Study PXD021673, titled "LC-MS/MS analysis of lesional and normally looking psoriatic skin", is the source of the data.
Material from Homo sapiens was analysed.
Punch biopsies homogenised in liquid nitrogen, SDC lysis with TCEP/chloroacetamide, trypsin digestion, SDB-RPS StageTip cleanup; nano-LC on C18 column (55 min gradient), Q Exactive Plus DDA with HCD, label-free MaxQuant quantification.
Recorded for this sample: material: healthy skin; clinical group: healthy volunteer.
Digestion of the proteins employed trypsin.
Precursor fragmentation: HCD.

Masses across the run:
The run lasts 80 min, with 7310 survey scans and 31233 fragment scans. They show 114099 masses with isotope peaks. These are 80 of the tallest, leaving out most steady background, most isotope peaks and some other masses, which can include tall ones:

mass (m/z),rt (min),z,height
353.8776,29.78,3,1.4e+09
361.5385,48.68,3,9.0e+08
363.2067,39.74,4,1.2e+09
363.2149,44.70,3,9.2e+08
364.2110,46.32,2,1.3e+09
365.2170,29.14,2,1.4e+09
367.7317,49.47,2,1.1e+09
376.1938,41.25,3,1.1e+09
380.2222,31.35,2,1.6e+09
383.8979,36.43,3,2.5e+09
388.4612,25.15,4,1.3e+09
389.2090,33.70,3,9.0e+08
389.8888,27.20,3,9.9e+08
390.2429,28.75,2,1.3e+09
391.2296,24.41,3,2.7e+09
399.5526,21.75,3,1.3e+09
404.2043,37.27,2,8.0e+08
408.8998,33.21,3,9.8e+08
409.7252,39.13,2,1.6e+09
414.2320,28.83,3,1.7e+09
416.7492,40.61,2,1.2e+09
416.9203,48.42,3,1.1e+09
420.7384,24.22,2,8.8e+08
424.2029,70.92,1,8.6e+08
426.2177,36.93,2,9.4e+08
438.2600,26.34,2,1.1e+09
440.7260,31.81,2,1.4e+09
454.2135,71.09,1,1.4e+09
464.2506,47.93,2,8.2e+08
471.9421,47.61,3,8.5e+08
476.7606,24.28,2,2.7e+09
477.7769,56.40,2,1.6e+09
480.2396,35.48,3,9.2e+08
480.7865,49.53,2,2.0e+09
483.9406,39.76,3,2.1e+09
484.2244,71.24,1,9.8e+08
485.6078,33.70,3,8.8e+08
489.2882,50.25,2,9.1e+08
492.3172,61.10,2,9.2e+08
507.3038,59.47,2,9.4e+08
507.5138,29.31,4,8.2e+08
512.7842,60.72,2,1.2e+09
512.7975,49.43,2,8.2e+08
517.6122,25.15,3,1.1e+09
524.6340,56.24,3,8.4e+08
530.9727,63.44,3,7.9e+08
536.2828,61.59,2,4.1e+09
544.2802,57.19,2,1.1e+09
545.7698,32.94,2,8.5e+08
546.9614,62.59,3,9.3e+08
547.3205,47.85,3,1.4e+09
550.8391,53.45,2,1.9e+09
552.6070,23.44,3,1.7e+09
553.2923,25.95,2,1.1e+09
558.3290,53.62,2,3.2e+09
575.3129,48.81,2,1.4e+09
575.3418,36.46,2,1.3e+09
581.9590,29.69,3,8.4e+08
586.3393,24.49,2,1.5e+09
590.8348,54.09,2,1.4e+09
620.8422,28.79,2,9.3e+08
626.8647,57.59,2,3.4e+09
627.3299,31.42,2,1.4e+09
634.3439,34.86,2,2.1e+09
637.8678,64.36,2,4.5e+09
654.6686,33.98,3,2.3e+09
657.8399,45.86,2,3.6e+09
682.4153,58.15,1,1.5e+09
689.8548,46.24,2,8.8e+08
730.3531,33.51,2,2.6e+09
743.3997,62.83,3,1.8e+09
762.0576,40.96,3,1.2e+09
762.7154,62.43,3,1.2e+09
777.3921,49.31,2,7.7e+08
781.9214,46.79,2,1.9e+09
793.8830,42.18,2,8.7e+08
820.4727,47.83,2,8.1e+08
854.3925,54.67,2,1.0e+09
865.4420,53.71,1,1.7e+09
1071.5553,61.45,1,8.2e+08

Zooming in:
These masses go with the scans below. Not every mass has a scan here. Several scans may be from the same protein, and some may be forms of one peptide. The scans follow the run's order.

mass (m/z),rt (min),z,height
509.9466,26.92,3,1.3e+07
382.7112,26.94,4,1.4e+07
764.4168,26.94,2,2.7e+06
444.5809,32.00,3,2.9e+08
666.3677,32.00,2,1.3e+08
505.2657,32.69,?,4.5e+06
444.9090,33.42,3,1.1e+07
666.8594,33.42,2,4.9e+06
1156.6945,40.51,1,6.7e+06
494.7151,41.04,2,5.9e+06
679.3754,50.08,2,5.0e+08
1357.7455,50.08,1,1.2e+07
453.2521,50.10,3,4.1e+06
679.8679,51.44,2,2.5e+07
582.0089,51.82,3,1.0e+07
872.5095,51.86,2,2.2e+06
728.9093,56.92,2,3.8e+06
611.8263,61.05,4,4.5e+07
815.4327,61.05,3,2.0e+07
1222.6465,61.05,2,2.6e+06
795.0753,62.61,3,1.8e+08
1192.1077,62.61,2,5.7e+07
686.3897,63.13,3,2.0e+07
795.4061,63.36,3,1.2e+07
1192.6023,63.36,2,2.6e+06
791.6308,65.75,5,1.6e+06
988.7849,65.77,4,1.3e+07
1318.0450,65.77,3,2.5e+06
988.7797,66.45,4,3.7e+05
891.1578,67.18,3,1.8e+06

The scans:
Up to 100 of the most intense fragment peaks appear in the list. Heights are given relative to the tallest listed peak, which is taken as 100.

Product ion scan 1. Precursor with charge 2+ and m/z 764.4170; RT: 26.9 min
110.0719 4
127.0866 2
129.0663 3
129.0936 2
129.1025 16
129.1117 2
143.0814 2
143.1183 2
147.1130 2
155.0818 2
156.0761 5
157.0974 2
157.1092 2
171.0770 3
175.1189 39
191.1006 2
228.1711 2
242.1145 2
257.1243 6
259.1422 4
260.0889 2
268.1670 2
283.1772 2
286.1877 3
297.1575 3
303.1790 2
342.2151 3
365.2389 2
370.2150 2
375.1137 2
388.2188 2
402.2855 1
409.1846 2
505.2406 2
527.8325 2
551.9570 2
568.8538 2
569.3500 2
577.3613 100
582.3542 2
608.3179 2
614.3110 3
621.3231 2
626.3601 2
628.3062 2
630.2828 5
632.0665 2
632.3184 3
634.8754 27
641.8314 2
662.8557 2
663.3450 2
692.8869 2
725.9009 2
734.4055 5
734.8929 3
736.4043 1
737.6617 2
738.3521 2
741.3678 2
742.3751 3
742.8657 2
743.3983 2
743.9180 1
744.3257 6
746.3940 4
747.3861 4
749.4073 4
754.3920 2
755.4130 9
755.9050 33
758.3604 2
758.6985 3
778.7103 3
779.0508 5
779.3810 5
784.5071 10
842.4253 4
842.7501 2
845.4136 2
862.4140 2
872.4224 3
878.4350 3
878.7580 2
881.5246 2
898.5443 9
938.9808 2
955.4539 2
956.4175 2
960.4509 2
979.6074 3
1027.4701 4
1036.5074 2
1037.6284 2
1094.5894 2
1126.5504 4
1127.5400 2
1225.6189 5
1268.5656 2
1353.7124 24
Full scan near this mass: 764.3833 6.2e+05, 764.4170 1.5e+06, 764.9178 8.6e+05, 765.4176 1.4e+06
Shortlist:
- SGDDVRNPSVVVKR | confident
Source protein: Collagen alpha-3(VI) chain (COL6A3, P12111)
Annotation: 577.36 [y10(2+)] | 175.12 [y1] | 755.91 [precursor-NH3(2+)] | 634.88 [y11(2+)] | 1353.71 [b13] | 784.51 [y7] | 755.41 [precursor-H2O(2+)] | 898.54 [y8] | 744.33 [b7] | 1225.62 [b12] | 630.28 [b6] | 1126.55 [b11] | 1027.47 [b10] | 286.19 [y2-NH3] | 505.24 [b10-H2O(2+)] | 569.35 [y10-NH3(2+) iso1] | 568.85 [y10-NH3(2+)] | 626.36 [y11-NH3(2+)] | 157.11 [y1-H2O] | 375.11 [b4] | 1037.63 [y9-NH3] | 881.52 [y8-NH3] | 527.83 [y9(2+)] | 260.09 [b3] | 228.17 [int. VK] | 402.29 [y3]

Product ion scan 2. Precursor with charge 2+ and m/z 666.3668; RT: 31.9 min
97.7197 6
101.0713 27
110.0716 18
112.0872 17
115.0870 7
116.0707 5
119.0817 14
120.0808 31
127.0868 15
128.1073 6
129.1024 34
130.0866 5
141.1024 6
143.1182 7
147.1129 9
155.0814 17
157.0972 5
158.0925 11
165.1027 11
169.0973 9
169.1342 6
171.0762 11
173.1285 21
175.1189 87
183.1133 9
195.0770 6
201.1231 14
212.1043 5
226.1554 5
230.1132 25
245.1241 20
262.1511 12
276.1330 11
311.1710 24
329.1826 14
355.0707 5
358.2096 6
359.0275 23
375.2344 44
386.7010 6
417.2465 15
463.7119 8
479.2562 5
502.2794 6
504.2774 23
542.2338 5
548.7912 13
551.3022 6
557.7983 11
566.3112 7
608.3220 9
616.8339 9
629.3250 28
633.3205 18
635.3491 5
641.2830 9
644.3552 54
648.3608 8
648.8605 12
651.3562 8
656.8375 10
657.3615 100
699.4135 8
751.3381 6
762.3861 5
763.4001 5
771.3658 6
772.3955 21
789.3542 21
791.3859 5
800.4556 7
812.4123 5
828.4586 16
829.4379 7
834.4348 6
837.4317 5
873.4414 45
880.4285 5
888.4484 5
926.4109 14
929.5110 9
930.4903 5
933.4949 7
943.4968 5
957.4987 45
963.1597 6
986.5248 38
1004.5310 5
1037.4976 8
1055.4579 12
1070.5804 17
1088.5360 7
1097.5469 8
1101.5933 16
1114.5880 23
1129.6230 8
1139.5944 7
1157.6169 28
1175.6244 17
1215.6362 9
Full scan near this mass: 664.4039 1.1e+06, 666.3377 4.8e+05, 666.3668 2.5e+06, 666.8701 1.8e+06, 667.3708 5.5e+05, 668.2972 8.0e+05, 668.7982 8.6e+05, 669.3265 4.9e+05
Shortlist:
- VTQLTREELSR | confident
Source protein: Collagen alpha-3(VI) chain (COL6A3, P12111)
Annotation: 657.36 [precursor-H2O(2+)] | 175.12 [y1] | 957.50 [b8] | 873.44 [y7-NH3] | 375.23 [y3] | 986.52 [y8-NH3] | 1157.62 [b10] | 101.07 [immonium Q] | 230.11 [int. TQ] | 311.17 [b3-H2O] | 504.28 [y4] | 1114.59 [y9-NH3] | 772.40 [y6-NH3] | 173.13 [a2] | 245.12 [y2-NH3] | 633.32 [y5] | 112.09 [immonium R-NH3] | 1070.58 [b9] | 828.46 [b7] | 329.18 [b3] | 201.12 [b2] | 262.15 [y2] | 158.09 [y1-NH3] | 557.80 [y9-NH3(2+)] | 183.11 [b2-H2O] | 1215.64 [y10-NH3] | 616.83 [y10(2+)] | 608.32 [y10-NH3(2+)] | 929.51 [a8] | 699.41 [b6] | 1129.62 [a10] | 566.31 [y9(2+)] | 386.70 [y6-NH3(2+)] | 502.28 [y8(2+)] | 358.21 [y3-NH3] | 479.26 [b8(2+)] | 212.10 [int. TQ-H2O]

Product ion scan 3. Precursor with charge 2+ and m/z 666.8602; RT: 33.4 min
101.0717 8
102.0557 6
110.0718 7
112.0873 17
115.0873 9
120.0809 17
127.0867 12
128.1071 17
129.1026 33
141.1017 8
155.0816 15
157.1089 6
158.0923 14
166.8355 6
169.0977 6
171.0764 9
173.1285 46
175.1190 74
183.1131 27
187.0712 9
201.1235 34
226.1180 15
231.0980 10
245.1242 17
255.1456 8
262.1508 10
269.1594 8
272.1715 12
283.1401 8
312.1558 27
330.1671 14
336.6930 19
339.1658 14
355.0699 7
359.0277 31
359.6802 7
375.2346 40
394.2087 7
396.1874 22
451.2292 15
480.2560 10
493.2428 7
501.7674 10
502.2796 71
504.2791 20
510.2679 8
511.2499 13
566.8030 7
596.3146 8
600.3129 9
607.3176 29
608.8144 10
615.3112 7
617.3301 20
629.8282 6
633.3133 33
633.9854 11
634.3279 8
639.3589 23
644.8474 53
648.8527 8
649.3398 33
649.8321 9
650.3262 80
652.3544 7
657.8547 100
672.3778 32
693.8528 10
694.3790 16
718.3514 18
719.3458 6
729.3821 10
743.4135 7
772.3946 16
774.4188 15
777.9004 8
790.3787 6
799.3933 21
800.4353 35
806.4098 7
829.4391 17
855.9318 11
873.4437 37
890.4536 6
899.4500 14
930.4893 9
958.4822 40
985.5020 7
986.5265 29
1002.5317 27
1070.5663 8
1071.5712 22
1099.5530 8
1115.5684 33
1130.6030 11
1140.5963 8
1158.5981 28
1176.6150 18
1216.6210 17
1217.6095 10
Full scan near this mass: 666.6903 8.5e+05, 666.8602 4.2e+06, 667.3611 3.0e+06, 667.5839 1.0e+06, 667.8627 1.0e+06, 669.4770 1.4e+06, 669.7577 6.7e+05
Compared with scan 2, the neutral mass is about 0.99 Da heavier. Shared peaks include scan 2's b2, y1, y2, y3, y4, y5 and y8(2+). Moved by the same mass: that scan's b3 to 330.17, b7 to 829.44, b8 to 958.48, b9 to 1071.57, b10 to 1158.60.
Shortlist:
- VTQ(deam)LTREELSR | confident
Source protein: Collagen alpha-3(VI) chain (COL6A3, P12111)
Annotation: 657.85 [precursor-H2O(2+)] | 175.12 [y1] | 502.28 [y8(2+)] | 173.13 [a2] | 958.48 [b8] | 375.23 [y3] | 873.44 [y7-NH3] | 201.12 [b2] | 1115.57 [y9-NH3] | 633.31 [y5] | 986.53 [y8-NH3] | 1158.60 [b10] | 312.16 [b3-H2O] | 183.11 [b2-H2O] | 1071.57 [b9] | 504.28 [y4] | 617.33 [y10(2+)] | 1216.62 [y10-NH3] | 829.44 [b7] | 245.12 [y2-NH3] | 112.09 [immonium R-NH3] | 772.39 [y6-NH3] | 158.09 [y1-NH3] | 330.17 [b3] | 1130.60 [a10] | 608.81 [y10-NH3(2+)] | 231.10 [int. TQ(deam)] | 262.15 [y2] | 930.49 [a8] | 1140.60 [b10-H2O] | 566.80 [y9(2+)] | 615.31 [y5-H2O] | 157.11 [y1-H2O] | 102.06 [immonium E]

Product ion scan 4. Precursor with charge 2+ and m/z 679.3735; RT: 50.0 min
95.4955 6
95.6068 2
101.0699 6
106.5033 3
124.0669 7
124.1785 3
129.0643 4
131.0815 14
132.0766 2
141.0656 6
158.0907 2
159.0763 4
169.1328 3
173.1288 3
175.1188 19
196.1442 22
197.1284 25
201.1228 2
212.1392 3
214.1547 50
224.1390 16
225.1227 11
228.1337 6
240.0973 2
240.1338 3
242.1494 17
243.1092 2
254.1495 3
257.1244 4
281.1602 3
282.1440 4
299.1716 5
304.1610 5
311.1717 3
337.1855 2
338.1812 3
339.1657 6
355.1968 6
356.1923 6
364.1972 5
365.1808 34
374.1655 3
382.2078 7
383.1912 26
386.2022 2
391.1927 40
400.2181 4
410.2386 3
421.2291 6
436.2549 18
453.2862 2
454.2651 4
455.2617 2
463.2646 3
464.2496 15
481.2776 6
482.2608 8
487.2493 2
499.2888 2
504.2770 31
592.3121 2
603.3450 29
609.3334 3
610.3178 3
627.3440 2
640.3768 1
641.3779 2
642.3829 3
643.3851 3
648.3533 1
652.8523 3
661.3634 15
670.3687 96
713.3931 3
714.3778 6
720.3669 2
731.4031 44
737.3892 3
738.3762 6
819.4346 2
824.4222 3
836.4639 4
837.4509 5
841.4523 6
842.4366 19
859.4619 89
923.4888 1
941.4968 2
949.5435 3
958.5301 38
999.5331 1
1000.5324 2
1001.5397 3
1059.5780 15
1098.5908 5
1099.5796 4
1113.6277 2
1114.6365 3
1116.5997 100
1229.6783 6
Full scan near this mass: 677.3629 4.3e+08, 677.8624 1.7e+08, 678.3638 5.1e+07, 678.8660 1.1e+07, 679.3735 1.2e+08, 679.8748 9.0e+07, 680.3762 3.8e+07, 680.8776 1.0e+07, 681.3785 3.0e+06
Shortlist:
- QLGTVQQVISER | confident
Source protein: Collagen alpha-3(VI) chain (COL6A3, P12111)
Annotation: 1116.60 [y10] | 670.37 [precursor-H2O(2+)] | 859.46 [y7] | 214.15 [a2] | 731.40 [y6] | 391.19 [y3] | 958.53 [y8] | 504.28 [y4] | 603.35 [y5] | 383.19 [b4-NH3] | 842.44 [y7-NH3] | 175.12 [y1] | 242.15 [b2] | 224.14 [b2-H2O] | 1059.58 [y9] | 131.08 [int. GT-CO] | 225.12 [b2-NH3] | 482.26 [b5-NH3] | 382.21 [b4-H2O] | 421.23 [y7-H2O(2+)] | 141.07 [int. GT-H2O] | 228.13 [int. VQ] | 101.07 [a1] | 481.28 [b5-H2O] | 714.38 [y6-NH3] | 1229.68 [y11] | 356.19 [int. VQQ] | 738.38 [b7-NH3] | 841.45 [y7-H2O] | 299.17 [b3] | 837.45 [b8-NH3] | 304.16 [y2] | 1098.59 [y10-H2O] | 282.14 [b3-NH3] | 1099.58 [y10-NH3] | 257.12 [int. QQ] | 400.22 [b4] | 159.08 [int. GT] | 836.46 [b8-H2O] | 713.39 [y6-H2O] | 281.16 [b3-H2O] | 737.39 [b7-H2O] | 949.54 [b9-H2O] | 374.17 [y3-NH3] | 609.33 [b6-H2O] | 610.32 [b6-NH3] | 173.13 [int. TV-CO] | 201.12 [int. TV] | 941.50 [y8-NH3] | 158.09 [y1-NH3] | 627.34 [b6] | 455.26 [int. VQQV] | 499.29 [b5] | 487.25 [y4-NH3] | 386.20 [int. GTVQ]

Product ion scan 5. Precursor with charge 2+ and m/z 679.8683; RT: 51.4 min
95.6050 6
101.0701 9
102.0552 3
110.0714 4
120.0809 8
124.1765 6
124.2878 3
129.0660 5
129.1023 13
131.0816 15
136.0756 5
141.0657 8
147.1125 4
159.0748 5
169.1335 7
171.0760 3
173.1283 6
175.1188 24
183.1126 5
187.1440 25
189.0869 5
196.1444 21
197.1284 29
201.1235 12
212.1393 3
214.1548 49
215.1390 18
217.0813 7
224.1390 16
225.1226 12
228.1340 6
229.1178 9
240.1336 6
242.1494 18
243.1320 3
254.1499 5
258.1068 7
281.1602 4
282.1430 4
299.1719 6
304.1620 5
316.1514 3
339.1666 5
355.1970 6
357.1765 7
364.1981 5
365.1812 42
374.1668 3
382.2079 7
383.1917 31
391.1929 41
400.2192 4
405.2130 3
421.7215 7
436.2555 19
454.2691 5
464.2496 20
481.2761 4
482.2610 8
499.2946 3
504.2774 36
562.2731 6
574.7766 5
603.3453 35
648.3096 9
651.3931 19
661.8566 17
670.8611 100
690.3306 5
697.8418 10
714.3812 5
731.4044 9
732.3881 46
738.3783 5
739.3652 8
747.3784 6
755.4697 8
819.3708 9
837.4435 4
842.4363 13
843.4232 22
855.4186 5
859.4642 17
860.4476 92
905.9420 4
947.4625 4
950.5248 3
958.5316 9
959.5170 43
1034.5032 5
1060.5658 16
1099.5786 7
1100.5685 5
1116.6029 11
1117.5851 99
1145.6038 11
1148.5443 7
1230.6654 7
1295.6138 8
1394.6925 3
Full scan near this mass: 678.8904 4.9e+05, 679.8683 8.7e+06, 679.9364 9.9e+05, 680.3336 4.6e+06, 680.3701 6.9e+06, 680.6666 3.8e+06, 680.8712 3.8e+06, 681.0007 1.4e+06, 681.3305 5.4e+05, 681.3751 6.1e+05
Relative to scan 4, this peptide measures about 0.99 Da heavier. The peaks in common include that scan's b2, b3, b4, y1, y2, y3, y4 and y5. Shifted by that mass: that scan's y6 to 732.39, y7 to 860.45, y8 to 959.52, y9 to 1060.57, y10 to 1117.59.
Shortlist:
- QLGTVQQ(deam)VISER | probable
- QLGTVQ(deam)QVISER | unlikely
The fragments leave the site open.
Source protein: Collagen alpha-3(VI) chain (COL6A3, P12111)
Annotation under the best match: 670.86 [precursor-H2O(2+)] | 1117.59 [y10] | 860.45 [y7] | 214.15 [a2] | 732.39 [y6] | 959.52 [y8] | 391.19 [y3] | 504.28 [y4] | 603.35 [y5] | 383.19 [b4-NH3] | 175.12 [y1] | 843.42 [y7-NH3] | 242.15 [b2] | 224.14 [b2-H2O] | 1060.57 [y9] | 131.08 [int. GT-CO] | 842.44 [y7-H2O] | 225.12 [b2-NH3] | 201.12 [int. TV] | 229.12 [int. Q(deam)V] | 101.07 [a1] | 482.26 [b5-NH3] | 141.07 [int. GT-H2O] | 739.37 [b7-NH3] | 421.72 [y7-H2O(2+)] | 1230.67 [y11] | 382.21 [b4-H2O] | 258.11 [int. QQ(deam)] | 217.08 [int. SE] | 1099.58 [y10-H2O] | 357.18 [int. VQQ(deam)] | 228.13 [int. VQ] | 173.13 [int. TV-CO] | 299.17 [b3] | 159.07 [int. GT] | 738.38 [b7-H2O] | 183.11 [int. TV-H2O] | 1100.57 [y10-NH3] | 714.38 [y6-H2O] | 304.16 [y2] | 189.09 [int. SE-CO] | 481.28 [b5-H2O] | 281.16 [b3-H2O] | 400.22 [b4] | 837.44 [b8-H2O] | 282.14 [b3-NH3] | 950.52 [b9-H2O] | 374.17 [y3-NH3] | 102.06 [immonium E]

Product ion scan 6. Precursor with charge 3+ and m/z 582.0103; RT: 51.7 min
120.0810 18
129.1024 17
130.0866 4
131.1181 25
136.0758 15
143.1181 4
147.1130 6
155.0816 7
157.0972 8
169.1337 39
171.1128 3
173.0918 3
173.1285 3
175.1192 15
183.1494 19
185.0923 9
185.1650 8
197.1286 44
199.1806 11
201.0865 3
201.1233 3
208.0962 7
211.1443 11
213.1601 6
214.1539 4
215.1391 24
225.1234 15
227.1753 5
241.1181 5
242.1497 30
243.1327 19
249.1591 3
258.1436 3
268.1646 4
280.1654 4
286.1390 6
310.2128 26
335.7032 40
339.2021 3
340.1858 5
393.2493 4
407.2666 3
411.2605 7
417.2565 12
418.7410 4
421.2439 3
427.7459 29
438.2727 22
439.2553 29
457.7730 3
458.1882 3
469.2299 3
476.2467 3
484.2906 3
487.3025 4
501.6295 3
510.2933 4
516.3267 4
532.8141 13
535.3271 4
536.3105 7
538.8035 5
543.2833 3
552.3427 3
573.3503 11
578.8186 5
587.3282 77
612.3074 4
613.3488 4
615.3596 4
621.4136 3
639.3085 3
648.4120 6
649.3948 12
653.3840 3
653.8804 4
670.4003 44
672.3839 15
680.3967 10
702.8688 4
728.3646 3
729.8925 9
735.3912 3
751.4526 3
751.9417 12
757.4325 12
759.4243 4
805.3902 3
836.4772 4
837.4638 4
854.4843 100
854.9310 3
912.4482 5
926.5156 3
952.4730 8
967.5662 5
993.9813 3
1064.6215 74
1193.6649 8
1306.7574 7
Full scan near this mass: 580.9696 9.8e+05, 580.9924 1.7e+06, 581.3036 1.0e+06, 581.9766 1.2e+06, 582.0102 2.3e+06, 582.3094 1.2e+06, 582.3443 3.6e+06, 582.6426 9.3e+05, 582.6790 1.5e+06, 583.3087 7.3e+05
Shortlist:
- LQPVLQ(deam)PLPSPGVGGKR | confident
Source protein: Collagen alpha-3(VI) chain (COL6A3, P12111)
Annotation: 854.48 [y9] | 1064.62 [y11] | 670.40 [y7] | 197.13 [int. PV] | 335.70 [y7(2+)] | 169.13 [int. PV-CO] | 242.15 [b2] | 439.26 [int. PVLQ(deam)] | 427.75 [y9(2+)] | 310.21 [int. PVL] | 215.14 [int. LQ(deam)-CO] | 438.27 [b4] | 183.15 [int. PL-CO] | 243.13 [int. LQ(deam)] | 129.10 [int. GV-CO] | 175.12 [y1] | 225.12 [b2-NH3] | 532.81 [y11(2+)] | 757.43 [y8] | 417.26 [y4] | 649.39 [int. PVLQ(deam)PL] | 751.94 [y15(2+)] | 573.35 [y6] | 211.14 [int. PL] | 680.40 [b6] | 185.09 [int. PS] | 1193.66 [y12] | 185.17 [int. VL-CO] | 157.10 [int. GV] | 1306.76 [y13] | 155.08 [int. PG] | 536.31 [int. PVLQ(deam)P] | 213.16 [int. VL] | 967.57 [y10] | 340.19 [int. LQ(deam)P] | 836.48 [y9-H2O] | 837.46 [y9-NH3] | 653.88 [y13(2+)] | 516.33 [y5] | 418.74 [y9-H2O(2+)] | 214.15 [a2] | 421.24 [b4-NH3] | 501.63 [y15(3+)] | 339.20 [b3] | 484.29 [y10(2+)]

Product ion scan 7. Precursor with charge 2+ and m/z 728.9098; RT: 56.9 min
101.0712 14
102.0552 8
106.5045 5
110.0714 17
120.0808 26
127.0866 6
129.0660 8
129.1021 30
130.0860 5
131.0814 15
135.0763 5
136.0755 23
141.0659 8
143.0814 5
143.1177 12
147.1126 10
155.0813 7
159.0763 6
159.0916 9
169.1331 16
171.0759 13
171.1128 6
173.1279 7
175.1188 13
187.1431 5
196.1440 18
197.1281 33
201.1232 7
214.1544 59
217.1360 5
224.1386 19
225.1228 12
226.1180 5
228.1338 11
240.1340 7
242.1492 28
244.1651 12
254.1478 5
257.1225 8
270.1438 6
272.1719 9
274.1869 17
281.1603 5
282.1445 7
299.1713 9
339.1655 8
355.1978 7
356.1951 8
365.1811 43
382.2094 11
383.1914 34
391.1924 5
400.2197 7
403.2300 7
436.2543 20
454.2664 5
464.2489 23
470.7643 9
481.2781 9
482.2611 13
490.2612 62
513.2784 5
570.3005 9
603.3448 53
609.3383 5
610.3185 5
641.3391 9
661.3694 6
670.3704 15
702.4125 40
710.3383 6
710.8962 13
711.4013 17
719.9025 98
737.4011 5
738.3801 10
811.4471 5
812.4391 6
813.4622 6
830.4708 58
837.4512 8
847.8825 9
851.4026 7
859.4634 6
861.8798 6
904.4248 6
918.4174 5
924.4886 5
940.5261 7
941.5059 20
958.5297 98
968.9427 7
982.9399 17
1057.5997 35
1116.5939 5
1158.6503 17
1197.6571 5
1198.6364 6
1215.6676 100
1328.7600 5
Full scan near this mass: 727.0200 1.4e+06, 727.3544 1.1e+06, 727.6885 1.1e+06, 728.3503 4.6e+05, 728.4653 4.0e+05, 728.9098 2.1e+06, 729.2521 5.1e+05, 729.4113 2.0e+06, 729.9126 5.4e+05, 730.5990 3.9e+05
Relative to scan 4, the neutral mass is about 99.07 Da heavier. Shared peaks include scan 4's b2, b3 and b4. Shifted by that mass: that scan's y1 to 274.19 (y2 here), y2 to 403.23 (y3 here), y3 to 490.26 (y4 here), y4 to 603.34 (y5 here), y5 to 702.41 (y6 here).
Shortlist:
- QLGTVQQVISERV | confident
Source protein: Collagen alpha-3(VI) chain (COL6A3, P12111)
Annotation: 1215.67 [y11] | 958.53 [y8] | 719.90 [precursor-H2O(2+)] | 490.26 [y4] | 214.15 [a2] | 830.47 [y7] | 603.34 [y5] | 702.41 [y6] | 1057.60 [y9] | 383.19 [b4-NH3] | 242.15 [b2] | 941.51 [y8-NH3] | 224.14 [b2-H2O] | 274.19 [y2] | 1158.65 [y10] | 131.08 [int. GT-CO] | 670.37 [b12(2+)] | 101.07 [a1] | 482.26 [b5-NH3] | 143.12 [int. LG-CO] | 225.12 [b2-NH3] | 382.21 [b4-H2O] | 228.13 [int. VQ] | 738.38 [b7-NH3] | 299.17 [b3] | 470.76 [y8-H2O(2+)] | 481.28 [b5-H2O] | 837.45 [b8-NH3] | 356.20 [int. VQQ] | 141.07 [int. GT-H2O] | 102.06 [immonium E] | 257.12 [int. QQ] | 403.23 [y3] | 282.14 [b3-NH3] | 201.12 [int. TV] | 400.22 [b4] | 940.53 [y8-H2O] | 173.13 [int. TV-CO] | 661.37 [b12-H2O(2+)] | 1198.64 [y11-NH3] | 159.08 [int. GT] | 171.11 [int. LG] | 281.16 [b3-H2O] | 609.34 [b6-H2O] | 610.32 [b6-NH3] | 1328.76 [y12] | 1197.66 [y11-H2O]

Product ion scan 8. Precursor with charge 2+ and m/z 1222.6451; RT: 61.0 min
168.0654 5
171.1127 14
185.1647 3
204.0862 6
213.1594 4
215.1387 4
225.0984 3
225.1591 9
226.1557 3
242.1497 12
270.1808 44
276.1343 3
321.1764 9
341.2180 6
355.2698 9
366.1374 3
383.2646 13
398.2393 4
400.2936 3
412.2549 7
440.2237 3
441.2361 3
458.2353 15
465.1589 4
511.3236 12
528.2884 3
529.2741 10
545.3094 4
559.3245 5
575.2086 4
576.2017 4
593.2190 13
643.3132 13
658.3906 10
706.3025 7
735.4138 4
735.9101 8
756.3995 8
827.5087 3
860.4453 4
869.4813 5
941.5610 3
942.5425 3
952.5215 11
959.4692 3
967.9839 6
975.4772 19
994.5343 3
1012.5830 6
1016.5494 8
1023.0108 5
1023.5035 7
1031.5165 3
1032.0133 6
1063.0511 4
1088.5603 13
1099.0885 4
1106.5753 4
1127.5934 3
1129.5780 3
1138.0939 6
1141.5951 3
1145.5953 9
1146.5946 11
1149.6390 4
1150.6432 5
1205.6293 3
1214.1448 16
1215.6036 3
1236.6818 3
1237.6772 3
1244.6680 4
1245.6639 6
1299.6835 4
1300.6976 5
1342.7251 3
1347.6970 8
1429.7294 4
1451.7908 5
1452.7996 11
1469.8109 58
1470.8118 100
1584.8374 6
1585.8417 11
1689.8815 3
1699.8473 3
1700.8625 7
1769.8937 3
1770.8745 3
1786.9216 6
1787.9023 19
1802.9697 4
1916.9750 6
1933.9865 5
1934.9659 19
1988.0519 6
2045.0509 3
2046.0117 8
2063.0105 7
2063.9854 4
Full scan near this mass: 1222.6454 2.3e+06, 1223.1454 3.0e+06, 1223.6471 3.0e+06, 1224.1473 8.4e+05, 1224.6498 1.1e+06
Shortlist:
- VAVIQFSDDPKVEFLLNAHSSK | confident
Source protein: Collagen alpha-3(VI) chain (COL6A3, P12111)
Annotation: 1470.81 [y13 iso1] | 1469.81 [y13] | 270.18 [b3] | 975.48 [b9] | 458.24 [y4] | 171.11 [b2] | 383.26 [b4] | 643.31 [y6] | 242.15 [int. IQ] | 511.32 [b5] | 1585.84 [y14 iso1] | 1146.59 [y10 iso1] | 529.27 [y5] | 658.39 [b6] | 1145.60 [y10] | 355.27 [a4] | 321.18 [y3] | 756.40 [y7] | 1016.55 [y9] | 1023.50 [y18-NH3(2+) iso1] | 412.25 [int. AVIQ] | 1700.86 [y15 iso1] | 341.22 [int. VIQ] | 1584.84 [y14] | 1245.66 [y11 iso1] | 1032.01 [y18(2+) iso1] | 869.48 [y8] | 1300.70 [b12 iso1] | 1023.01 [y18-NH3(2+)] | 1451.79 [y13-H2O] | 1244.67 [y11] | 465.16 [int. FSDD] | 213.16 [int. VI] | 735.41 [y13(2+)] | 1299.68 [b12] | 860.45 [b8] | 1699.85 [y15] | 225.10 [int. HS] | 226.16 [int. PK] | 185.16 [int. VI-CO] | 276.13 [int. QF] | 1127.59 [y10-H2O] | 440.22 [y4-H2O] | 1031.52 [y18(2+)]

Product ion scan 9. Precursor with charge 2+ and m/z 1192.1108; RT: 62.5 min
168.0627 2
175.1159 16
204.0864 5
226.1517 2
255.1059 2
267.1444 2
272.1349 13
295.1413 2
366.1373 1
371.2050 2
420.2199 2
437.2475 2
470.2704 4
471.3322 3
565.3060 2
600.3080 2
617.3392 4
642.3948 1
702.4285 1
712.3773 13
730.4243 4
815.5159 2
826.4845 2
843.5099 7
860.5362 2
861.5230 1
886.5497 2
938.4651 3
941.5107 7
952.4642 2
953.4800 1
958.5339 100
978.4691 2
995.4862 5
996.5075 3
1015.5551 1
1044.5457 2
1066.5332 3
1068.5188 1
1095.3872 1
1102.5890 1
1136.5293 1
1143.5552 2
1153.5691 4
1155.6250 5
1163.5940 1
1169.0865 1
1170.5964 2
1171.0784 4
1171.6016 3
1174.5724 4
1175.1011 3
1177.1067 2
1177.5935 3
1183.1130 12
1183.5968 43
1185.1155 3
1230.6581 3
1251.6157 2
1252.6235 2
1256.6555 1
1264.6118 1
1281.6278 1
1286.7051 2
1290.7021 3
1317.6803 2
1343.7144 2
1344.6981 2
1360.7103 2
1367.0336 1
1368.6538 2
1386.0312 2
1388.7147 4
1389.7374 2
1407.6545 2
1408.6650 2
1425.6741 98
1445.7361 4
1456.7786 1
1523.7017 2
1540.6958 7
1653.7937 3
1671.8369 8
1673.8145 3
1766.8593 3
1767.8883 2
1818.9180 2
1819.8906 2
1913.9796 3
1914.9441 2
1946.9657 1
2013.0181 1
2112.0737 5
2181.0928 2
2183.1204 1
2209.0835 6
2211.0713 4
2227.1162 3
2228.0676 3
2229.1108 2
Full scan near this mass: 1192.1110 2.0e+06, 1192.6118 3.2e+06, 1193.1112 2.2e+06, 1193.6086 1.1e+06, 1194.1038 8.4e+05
Shortlist:
- RDVVFLIDGSQSAGPEFQYVR | confident
Source protein: Collagen alpha-3(VI) chain (COL6A3, P12111)
Annotation: 958.53 [b8] | 1425.67 [y13] | 1183.60 [precursor-NH3(2+)] | 175.12 [y1] | 712.38 [y5] | 272.13 [b2] | 1183.11 [precursor-H2O(2+)] | 1671.84 [b16] | 941.51 [b8-NH3] | 843.51 [b7] | 1540.70 [y14] | 2209.08 [b20] | 2112.07 [y19] | 995.49 [y8] | 1445.74 [b14] | 1388.71 [b13] | 1153.57 [y10] | 730.42 [b6] | 470.27 [b4] | 617.34 [b5] | 2227.12 [y20] | 1066.53 [y9] | 1653.79 [y15] | 1230.66 [b11] | 1766.86 [y16] | 938.47 [y7] | 371.21 [b3] | 420.22 [y3-NH3] | 1368.65 [y12] | 2181.09 [a20] | 437.25 [y3] | 1408.67 [y13-NH3] | 255.11 [b2-NH3] | 1317.68 [b12] | 1407.65 [y13-H2O] | 978.47 [y8-NH3] | 1818.92 [b17] | 826.48 [b7-NH3] | 815.52 [a7] | 1523.70 [y14-NH3] | 565.31 [y4] | 600.31 [b5-NH3] | 1946.97 [b18] | 702.43 [a6] | 1136.53 [y10-NH3] | 2013.02 [y18] | 1264.61 [y11-NH3] | 1281.63 [y11] | 1102.59 [b10] | 1015.56 [b9]

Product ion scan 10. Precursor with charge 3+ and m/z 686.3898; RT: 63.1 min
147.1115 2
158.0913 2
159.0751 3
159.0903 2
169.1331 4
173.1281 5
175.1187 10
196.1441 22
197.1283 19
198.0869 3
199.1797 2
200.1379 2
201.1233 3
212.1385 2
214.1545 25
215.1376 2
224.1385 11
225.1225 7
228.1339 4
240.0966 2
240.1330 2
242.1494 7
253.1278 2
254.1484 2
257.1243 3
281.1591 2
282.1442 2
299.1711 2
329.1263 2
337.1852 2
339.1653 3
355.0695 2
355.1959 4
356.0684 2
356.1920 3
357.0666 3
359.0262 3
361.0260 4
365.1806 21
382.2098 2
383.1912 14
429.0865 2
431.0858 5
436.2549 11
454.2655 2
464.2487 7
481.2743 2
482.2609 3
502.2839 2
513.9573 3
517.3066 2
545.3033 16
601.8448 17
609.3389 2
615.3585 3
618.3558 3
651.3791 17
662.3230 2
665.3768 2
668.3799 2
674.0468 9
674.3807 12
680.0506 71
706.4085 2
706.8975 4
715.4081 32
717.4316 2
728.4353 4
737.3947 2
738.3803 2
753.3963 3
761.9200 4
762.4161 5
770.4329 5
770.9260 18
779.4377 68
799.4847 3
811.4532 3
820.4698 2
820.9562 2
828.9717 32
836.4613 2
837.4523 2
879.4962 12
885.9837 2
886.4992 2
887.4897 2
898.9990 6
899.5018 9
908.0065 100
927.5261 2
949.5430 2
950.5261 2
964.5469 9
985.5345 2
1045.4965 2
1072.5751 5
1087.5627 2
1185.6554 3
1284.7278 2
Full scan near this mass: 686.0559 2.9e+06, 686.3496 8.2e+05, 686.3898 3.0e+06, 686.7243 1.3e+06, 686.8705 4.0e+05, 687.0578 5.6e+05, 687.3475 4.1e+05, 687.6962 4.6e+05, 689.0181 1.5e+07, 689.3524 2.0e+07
Shortlist:
- QLGTVQQVISERVTQLTR with an M+1 precursor | confident
Source protein: Collagen alpha-3(VI) chain (COL6A3, P12111)
Annotation: 908.01 [y16(2+)] | 680.05 [precursor-H2O(3+)] | 779.44 [y13(2+)] | 828.97 [y14(2+)] | 715.41 [y12(2+)] | 214.15 [a2] | 197.13 [int. LT-H2O] | 770.93 [y13-NH3(2+)] | 601.84 [y10(2+)] | 651.38 [y11(2+)] | 545.30 [y9(2+)] | 383.19 [b4-NH3] | 879.50 [y15(2+)] | 224.14 [b2-H2O] | 175.12 [y1] | 899.50 [y16-H2O(2+) iso1] | 964.55 [y17(2+)] | 242.15 [b2] | 225.12 [b2-NH3] | 899.00 [y16-H2O(2+)] | 1072.58 [y9-NH3] | 762.42 [b14-NH3(2+) iso1] | 770.43 [b14(2+)] | 173.13 [int. TV-CO] | 761.92 [b14-NH3(2+)] | 706.90 [y12-NH3(2+)] | 228.13 [int. VQ] | 159.08 [int. GT] | 1185.66 [y10-NH3] | 201.12 [int. TV] | 618.36 [y5] | 356.19 [int. VQQ] | 482.26 [b5-NH3] | 257.12 [int. QQ] | 737.39 [b7-H2O] | 282.14 [b3-NH3] | 481.27 [b5-H2O] | 706.41 [y12-H2O(2+)] | 950.53 [b9-NH3] | 299.17 [b3] | 215.14 [int. LT] | 949.54 [b9-H2O] | 1284.73 [y11-NH3] | 382.21 [b4-H2O] | 609.34 [b6-H2O] | 836.46 [b8-H2O] | 158.09 [y1-NH3] | 837.45 [b8-NH3] | 200.14 [int. VQ-CO] | 738.38 [b7-NH3] | 517.31 [y4] | 985.53 [y8-NH3] | 281.16 [b3-H2O]

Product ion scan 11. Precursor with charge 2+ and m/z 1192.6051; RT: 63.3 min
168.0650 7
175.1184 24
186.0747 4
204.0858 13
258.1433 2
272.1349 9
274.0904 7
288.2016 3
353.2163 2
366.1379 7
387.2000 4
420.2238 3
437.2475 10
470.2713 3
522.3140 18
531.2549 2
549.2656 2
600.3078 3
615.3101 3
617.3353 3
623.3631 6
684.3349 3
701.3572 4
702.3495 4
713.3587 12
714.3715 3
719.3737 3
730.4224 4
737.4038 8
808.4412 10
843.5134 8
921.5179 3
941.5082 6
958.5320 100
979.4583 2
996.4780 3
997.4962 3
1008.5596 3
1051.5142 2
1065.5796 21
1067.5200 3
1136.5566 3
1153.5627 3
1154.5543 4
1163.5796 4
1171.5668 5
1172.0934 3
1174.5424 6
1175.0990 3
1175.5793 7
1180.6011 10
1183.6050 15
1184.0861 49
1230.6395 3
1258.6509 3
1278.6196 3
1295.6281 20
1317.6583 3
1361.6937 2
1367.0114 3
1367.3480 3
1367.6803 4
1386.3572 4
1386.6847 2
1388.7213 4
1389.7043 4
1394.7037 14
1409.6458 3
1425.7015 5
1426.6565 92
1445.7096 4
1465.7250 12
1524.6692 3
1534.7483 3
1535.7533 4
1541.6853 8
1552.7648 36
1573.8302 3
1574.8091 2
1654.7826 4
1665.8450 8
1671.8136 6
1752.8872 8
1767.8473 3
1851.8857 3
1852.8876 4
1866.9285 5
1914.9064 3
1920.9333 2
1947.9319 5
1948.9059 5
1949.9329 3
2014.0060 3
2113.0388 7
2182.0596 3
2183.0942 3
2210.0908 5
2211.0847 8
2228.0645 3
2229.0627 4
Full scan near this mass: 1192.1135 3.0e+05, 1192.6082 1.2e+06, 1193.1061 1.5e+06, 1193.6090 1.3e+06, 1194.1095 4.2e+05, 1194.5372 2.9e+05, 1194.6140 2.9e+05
Against scan 9, the neutral mass is about 0.99 Da heavier. The peaks in common include scan 9's b8, b11, b12, b13, b14, b16, y1 and y3. Moved by the same mass: that scan's b18 to 1947.93, b20 to 2210.09, y5 to 713.36, y8 to 996.48, y9 to 1067.52.
Shortlist:
- RDVVFLIDGSQSAGPEFQ(deam)YVR | probable
Source protein: Collagen alpha-3(VI) chain (COL6A3, P12111)
Annotation: 958.53 [b8] | 1426.66 [y13] | 1184.09 [precursor-NH3(2+)] | 175.12 [y1] | 1183.61 [precursor-H2O(2+)] | 713.36 [y5] | 437.25 [y3] | 272.13 [b2] | 2211.08 [y20-NH3] | 843.51 [b7] | 1541.69 [y14] | 2113.04 [y19] | 941.51 [b8-NH3] | 1671.81 [b16] | 2210.09 [b20] | 1947.93 [b18] | 1388.72 [b13] | 1654.78 [y15] | 2229.06 [y20 iso1] | 1154.55 [y10] | 730.42 [b6] | 1445.71 [b14] | 714.37 [b14-H2O(2+)] | 1914.91 [y17] | 1230.64 [b11] | 617.34 [b5] | 470.27 [b4] | 996.48 [y8] | 1767.85 [y16] | 1067.52 [y9] | 1136.56 [y10-H2O] | 1524.67 [y14-NH3] | 420.22 [y3-NH3] | 1317.66 [b12] | 2014.01 [y18] | 600.31 [b5-NH3] | 1409.65 [y13-NH3] | 2228.06 [y20] | 979.46 [y8-NH3] | 549.27 [y4-NH3]

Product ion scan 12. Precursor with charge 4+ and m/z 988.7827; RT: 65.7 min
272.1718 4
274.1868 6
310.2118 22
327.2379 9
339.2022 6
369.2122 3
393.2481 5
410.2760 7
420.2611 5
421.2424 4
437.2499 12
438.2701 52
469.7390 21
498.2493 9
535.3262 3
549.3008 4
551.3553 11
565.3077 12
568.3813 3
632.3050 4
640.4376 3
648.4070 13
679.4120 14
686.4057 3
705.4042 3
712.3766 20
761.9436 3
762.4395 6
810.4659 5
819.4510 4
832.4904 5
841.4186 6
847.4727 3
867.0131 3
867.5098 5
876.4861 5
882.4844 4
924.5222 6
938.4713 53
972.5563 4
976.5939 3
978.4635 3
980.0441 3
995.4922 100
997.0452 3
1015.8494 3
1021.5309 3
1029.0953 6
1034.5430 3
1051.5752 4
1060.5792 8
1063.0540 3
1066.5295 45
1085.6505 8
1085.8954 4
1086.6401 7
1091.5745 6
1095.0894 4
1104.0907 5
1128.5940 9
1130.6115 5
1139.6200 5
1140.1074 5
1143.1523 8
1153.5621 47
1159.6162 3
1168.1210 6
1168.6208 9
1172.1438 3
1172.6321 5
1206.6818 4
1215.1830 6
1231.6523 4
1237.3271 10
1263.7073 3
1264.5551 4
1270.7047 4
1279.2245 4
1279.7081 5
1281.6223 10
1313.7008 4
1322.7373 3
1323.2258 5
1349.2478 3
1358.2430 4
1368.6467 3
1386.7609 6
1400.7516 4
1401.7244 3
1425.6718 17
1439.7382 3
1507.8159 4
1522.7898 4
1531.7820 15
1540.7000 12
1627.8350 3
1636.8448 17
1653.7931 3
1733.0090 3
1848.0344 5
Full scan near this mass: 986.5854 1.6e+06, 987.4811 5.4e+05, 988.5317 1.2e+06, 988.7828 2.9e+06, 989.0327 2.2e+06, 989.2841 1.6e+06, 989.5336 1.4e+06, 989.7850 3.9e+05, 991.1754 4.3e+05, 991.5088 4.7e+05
Shortlist:
- LQPVLQPLPSPGVGGKRDVVFLIDGSQSAGPEFQYVR with an M+1 precursor | confident
Source protein: Collagen alpha-3(VI) chain (COL6A3, P12111)
Annotation: 995.49 [y8] | 938.47 [y7] | 438.27 [b4] | 1153.56 [y10] | 1066.53 [y9] | 310.21 [int. PVL] | 469.74 [y7(2+)] | 712.38 [y5] | 1636.84 [y31(2+)] | 1425.67 [y13] | 1531.78 [y29(2+)] | 679.41 [b6] | 648.41 [int. PVLQPL] | 565.31 [y4] | 437.25 [y3] | 1540.70 [y14] | 551.36 [b5] | 1281.62 [y11] | 1237.33 [y35(3+)] | 498.25 [y8(2+)] | 410.28 [a4] | 841.42 [y6] | 1091.57 [y31(3+)] | 339.20 [b3] | 274.19 [y2] | 420.26 [b4-H2O] | 421.24 [b4-NH3] | 632.31 [y11-H2O(2+)] | 1522.79 [y29-H2O(2+)] | 549.30 [int. PLPSPG] | 1368.65 [y12] | 1021.53 [y29(3+)] | 1653.79 [y15] | 978.46 [y8-NH3] | 535.33 [int. PVLQP] | 1627.84 [y31-H2O(2+)] | 1439.74 [y27(2+)]

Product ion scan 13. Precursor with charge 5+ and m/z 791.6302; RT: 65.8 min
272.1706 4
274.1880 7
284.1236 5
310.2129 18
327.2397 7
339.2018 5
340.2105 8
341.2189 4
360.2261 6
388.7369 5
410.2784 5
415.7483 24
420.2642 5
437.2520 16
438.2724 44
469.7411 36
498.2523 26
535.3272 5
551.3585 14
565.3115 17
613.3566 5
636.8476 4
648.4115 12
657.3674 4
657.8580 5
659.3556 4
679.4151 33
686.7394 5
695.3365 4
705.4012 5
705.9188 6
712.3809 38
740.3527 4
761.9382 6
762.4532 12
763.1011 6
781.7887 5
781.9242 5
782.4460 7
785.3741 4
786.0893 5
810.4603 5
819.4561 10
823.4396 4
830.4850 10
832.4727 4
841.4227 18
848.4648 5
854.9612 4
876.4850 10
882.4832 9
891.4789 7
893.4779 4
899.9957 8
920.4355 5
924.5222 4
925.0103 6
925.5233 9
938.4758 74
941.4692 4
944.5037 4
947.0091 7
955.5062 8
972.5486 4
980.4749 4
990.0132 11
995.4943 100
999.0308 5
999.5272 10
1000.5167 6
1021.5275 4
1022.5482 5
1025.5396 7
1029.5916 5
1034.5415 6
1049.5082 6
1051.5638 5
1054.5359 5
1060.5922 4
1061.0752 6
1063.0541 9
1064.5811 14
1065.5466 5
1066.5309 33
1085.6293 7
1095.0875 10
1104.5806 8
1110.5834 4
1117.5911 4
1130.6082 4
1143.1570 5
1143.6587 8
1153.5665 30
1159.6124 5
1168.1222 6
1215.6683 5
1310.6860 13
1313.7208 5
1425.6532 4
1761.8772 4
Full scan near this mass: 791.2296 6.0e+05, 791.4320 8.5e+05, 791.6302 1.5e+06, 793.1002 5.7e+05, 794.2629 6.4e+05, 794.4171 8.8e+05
Shortlist:
- LQPVLQPLPSPGVGGKRDVVFLIDGSQSAGPEFQYVR with an M+3 precursor | probable
Source protein: Collagen alpha-3(VI) chain (COL6A3, P12111)
Annotation: 995.49 [y8] | 938.48 [y7] | 438.27 [b4] | 712.38 [y5] | 469.74 [y7(2+)] | 679.42 [b6] | 1066.53 [y9] | 1153.57 [y10] | 498.25 [y8(2+)] | 841.42 [y6] | 310.21 [int. PVL] | 565.31 [y4] | 437.25 [y3] | 551.36 [b5] | 648.41 [int. PVLQPL] | 274.19 [y2] | 360.23 [int. VFL] | 1049.51 [y9-NH3] | 284.12 [int. GPE] | 420.26 [b4-H2O] | 410.28 [a4] | 339.20 [b3] | 535.33 [int. PVLQP] | 341.22 [int. VLQ] | 1021.53 [y29(3+)]

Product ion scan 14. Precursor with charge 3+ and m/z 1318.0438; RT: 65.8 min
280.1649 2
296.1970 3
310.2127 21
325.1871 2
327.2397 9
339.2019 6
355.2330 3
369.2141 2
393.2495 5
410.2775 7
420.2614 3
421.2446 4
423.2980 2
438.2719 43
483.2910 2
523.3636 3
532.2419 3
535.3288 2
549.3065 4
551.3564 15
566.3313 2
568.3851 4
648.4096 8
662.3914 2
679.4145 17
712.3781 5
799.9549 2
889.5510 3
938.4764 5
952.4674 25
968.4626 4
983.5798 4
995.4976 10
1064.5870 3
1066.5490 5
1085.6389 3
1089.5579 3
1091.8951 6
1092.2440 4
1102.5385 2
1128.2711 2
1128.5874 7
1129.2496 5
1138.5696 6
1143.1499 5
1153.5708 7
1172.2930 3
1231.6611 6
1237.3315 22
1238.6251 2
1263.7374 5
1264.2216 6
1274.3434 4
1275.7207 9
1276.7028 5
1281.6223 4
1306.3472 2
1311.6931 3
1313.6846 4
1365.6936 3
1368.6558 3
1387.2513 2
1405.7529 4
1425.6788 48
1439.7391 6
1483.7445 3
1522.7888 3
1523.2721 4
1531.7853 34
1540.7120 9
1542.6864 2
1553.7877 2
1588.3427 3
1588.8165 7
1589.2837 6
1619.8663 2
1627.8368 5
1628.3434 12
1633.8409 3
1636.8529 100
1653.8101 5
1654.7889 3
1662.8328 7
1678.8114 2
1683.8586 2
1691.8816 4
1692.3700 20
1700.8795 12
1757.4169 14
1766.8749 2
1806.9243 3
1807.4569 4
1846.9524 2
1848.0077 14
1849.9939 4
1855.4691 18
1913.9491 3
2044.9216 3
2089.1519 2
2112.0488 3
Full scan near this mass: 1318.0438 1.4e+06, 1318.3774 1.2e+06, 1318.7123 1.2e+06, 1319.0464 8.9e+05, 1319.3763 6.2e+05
Shortlist:
- LQPVLQPLPSPGVGGKRDVVFLIDGSQSAGPEFQYVR with an M+1 precursor | confident
Source protein: Collagen alpha-3(VI) chain (COL6A3, P12111)
Annotation: 1636.85 [y31(2+)] | 1425.68 [y13] | 438.27 [b4] | 1531.79 [y29(2+)] | 1237.33 [y35(3+)] | 310.21 [int. PVL] | 1692.37 [y32-NH3(2+)] | 1855.47 [y35(2+)] | 679.41 [b6] | 551.36 [b5] | 1757.42 [y33(2+)] | 1628.34 [y31-NH3(2+)] | 1700.88 [y32(2+)] | 995.50 [y8] | 1540.71 [y14] | 648.41 [int. PVLQPL] | 410.28 [a4] | 1153.57 [y10] | 339.20 [b3] | 1439.74 [y27(2+)] | 938.48 [y7] | 1263.74 [b24(2+)] | 712.38 [y5] | 1653.81 [y15] | 1627.84 [y31-H2O(2+)] | 1066.55 [y9] | 421.24 [b4-NH3] | 549.31 [int. PLPSPG] | 1691.88 [y32-H2O(2+)] | 1281.62 [y11] | 1523.27 [y29-NH3(2+)] | 1913.95 [y17] | 889.55 [b8] | 420.26 [b4-H2O] | 1588.34 [y30(2+)] | 523.36 [a5] | 1311.69 [precursor-H2O(3+)] | 1368.66 [y12] | 1522.79 [y29-H2O(2+)] | 2112.05 [y19] | 1846.95 [y35-NH3(2+)] | 325.19 [int. QPV] | 662.39 [b6-NH3] | 1766.87 [y16] | 535.33 [int. PVLQP]

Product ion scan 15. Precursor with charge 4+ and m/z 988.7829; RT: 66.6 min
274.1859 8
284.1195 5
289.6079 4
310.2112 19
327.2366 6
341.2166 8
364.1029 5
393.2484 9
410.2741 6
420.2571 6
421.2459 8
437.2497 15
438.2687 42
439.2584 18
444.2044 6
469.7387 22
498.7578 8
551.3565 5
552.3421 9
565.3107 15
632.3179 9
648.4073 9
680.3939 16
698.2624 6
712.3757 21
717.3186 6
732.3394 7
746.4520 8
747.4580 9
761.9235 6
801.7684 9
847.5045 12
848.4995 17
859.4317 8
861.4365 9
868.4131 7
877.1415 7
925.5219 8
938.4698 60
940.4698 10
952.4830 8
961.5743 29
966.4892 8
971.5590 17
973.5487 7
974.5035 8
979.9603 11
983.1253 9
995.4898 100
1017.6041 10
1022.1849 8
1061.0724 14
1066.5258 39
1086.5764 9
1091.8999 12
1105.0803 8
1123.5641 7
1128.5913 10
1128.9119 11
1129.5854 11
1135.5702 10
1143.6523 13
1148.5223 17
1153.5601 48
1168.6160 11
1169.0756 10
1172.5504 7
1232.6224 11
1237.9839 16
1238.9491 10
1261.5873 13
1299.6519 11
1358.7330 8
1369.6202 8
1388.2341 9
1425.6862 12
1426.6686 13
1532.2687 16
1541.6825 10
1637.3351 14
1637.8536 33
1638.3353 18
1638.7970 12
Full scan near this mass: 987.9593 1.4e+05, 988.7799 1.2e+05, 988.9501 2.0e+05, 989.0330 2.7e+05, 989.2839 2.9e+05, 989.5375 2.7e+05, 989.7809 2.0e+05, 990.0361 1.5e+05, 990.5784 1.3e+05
Against scan 11, this peptide measures about 1567.91 Da heavier. The peaks in common include scan 11's y3, y13 and y14.
Shortlist:
- LQPVLQPLPSPGVGGKRDVVFLIDGSQ(deam)SAGPEFQYVR | possible
- LQPVLQPLPSPGVGGKR(cit)DVVFLIDGSQSAGPEFQYVR | unlikely
The fragments leave the site open.
Source protein: Collagen alpha-3(VI) chain (COL6A3, P12111), if the peptide is right
Annotation under the best match: 995.49 [y8] | 938.47 [y7] | 1153.56 [y10] | 438.27 [b4] | 1066.53 [y9] | 469.74 [y7(2+)] | 712.38 [y5] | 310.21 [int. PVL] | 1532.27 [y29(2+)] | 437.25 [y3] | 565.31 [y4] | 1637.34 [y31(2+)] | 1426.67 [y13] | 1091.90 [y31(3+)] | 1541.68 [y14] | 648.41 [int. PVLQPL] | 421.25 [b4-NH3] | 1369.62 [y12] | 341.22 [int. VLQ] | 274.19 [y2] | 420.26 [b4-H2O] | 410.27 [a4] | 551.36 [b5]

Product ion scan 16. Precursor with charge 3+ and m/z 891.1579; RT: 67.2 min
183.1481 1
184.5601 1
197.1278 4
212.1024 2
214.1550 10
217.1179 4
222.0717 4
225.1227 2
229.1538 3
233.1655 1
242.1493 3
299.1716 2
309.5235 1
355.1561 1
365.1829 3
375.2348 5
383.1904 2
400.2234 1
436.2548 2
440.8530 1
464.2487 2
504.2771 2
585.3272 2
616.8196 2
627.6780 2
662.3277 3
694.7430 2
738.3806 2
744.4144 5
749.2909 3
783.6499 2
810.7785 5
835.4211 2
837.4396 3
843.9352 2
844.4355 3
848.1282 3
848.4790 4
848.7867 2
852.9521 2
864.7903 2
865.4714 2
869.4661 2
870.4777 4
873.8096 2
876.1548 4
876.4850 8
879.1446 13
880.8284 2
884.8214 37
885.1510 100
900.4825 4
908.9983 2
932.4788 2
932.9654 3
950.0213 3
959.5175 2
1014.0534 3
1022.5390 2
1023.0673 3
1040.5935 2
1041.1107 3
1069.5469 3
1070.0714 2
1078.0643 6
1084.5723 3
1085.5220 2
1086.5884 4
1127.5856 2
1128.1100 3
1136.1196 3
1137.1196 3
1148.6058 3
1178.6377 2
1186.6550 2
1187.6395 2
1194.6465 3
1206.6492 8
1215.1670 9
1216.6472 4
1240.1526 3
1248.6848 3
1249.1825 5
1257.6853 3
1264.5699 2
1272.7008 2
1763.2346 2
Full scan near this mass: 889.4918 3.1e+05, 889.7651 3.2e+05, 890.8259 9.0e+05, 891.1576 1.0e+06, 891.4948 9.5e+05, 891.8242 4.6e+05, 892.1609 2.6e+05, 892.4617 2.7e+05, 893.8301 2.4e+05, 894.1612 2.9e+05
Shortlist:
- QLGTVQQVISERVTQLTREELSR with an M+1 precursor | probable
Source protein: Collagen alpha-3(VI) chain (COL6A3, P12111)
Annotation: 885.15 [precursor-NH3(3+)] | 884.82 [precursor-H2O(3+)] | 214.16 [a2] | 1215.17 [y21(2+)] | 1206.65 [y21-NH3(2+)] | 1078.06 [y18-NH3(2+)] | 744.41 [y12(2+)] | 1249.18 [b22(2+) iso1] | 375.23 [y3] | 900.48 [y15-NH3(2+)] | 1086.59 [y18(2+)] | 1240.15 [b22-NH3(2+)] | 1148.61 [b20(2+)] | 844.44 [y14-NH3(2+) iso1] | 1014.05 [y17-NH3(2+)] | 950.02 [y16-NH3(2+)] | 1136.12 [y19(2+)] | 1248.68 [b22(2+)] | 242.15 [b2] | 837.44 [b8-NH3] | 1186.66 [y20(2+)] | 909.00 [y15(2+)] | 843.94 [y14-NH3(2+)] | 504.28 [y4] | 738.38 [b7-NH3] | 383.19 [b4-NH3] | 225.12 [b2-NH3] | 299.17 [b3] | 400.22 [b4]

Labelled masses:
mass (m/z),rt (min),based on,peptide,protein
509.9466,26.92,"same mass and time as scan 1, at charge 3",SGDDVRNPSVVVKR,COL6A3
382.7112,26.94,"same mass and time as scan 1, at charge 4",SGDDVRNPSVVVKR,COL6A3
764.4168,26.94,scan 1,SGDDVRNPSVVVKR,COL6A3
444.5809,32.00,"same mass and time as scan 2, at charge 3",VTQLTREELSR,COL6A3
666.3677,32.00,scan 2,VTQLTREELSR,COL6A3
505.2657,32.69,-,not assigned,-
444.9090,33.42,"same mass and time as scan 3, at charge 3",VTQ(deam)LTREELSR,COL6A3
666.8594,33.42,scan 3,VTQ(deam)LTREELSR,COL6A3
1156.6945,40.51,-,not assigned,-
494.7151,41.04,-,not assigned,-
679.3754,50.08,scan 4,QLGTVQQVISER,COL6A3
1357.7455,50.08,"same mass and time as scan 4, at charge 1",QLGTVQQVISER,COL6A3
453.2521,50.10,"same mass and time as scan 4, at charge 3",QLGTVQQVISER,COL6A3
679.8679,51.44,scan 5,QLGTVQQ(deam)VISER (site uncertain),COL6A3
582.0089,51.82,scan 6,LQPVLQ(deam)PLPSPGVGGKR,COL6A3
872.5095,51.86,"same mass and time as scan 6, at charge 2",LQPVLQ(deam)PLPSPGVGGKR,COL6A3
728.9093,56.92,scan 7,QLGTVQQVISERV,COL6A3
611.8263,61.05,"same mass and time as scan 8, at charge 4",VAVIQFSDDPKVEFLLNAHSSK,COL6A3
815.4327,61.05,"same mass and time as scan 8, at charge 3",VAVIQFSDDPKVEFLLNAHSSK,COL6A3
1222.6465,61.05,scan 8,VAVIQFSDDPKVEFLLNAHSSK,COL6A3
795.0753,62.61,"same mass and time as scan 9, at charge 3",RDVVFLIDGSQSAGPEFQYVR,COL6A3
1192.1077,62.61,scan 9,RDVVFLIDGSQSAGPEFQYVR,COL6A3
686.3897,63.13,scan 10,QLGTVQQVISERVTQLTR with an M+1 precursor,COL6A3
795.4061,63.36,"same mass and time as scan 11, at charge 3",RDVVFLIDGSQSAGPEFQ(deam)YVR,COL6A3
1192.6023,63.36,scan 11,RDVVFLIDGSQSAGPEFQ(deam)YVR,COL6A3
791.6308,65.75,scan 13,LQPVLQPLPSPGVGGKRDVVFLIDGSQSAGPEFQYVR with an M+3 precursor,COL6A3
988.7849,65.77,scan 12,LQPVLQPLPSPGVGGKRDVVFLIDGSQSAGPEFQYVR with an M+1 precursor,COL6A3
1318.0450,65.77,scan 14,LQPVLQPLPSPGVGGKRDVVFLIDGSQSAGPEFQYVR with an M+1 precursor,COL6A3
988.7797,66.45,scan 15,LQPVLQPLPSPGVGGKRDVVFLIDGSQ(deam)SAGPEFQYVR (uncertain),"COL6A3, if the peptide is right"
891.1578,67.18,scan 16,QLGTVQQVISERVTQLTREELSR with an M+1 precursor,COL6A3

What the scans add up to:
- Scans 1, 2, 3, 4, 5, 6, 7, 8, 9, 10, 11, 12, 13, 14 and 16: 10 peptides of Collagen alpha-3(VI) chain (COL6A3, P12111). These scans cover residues 1144-1157, 1193-1252 and 1271-1292 of its 3177 residues. Scan 15 may belong here too.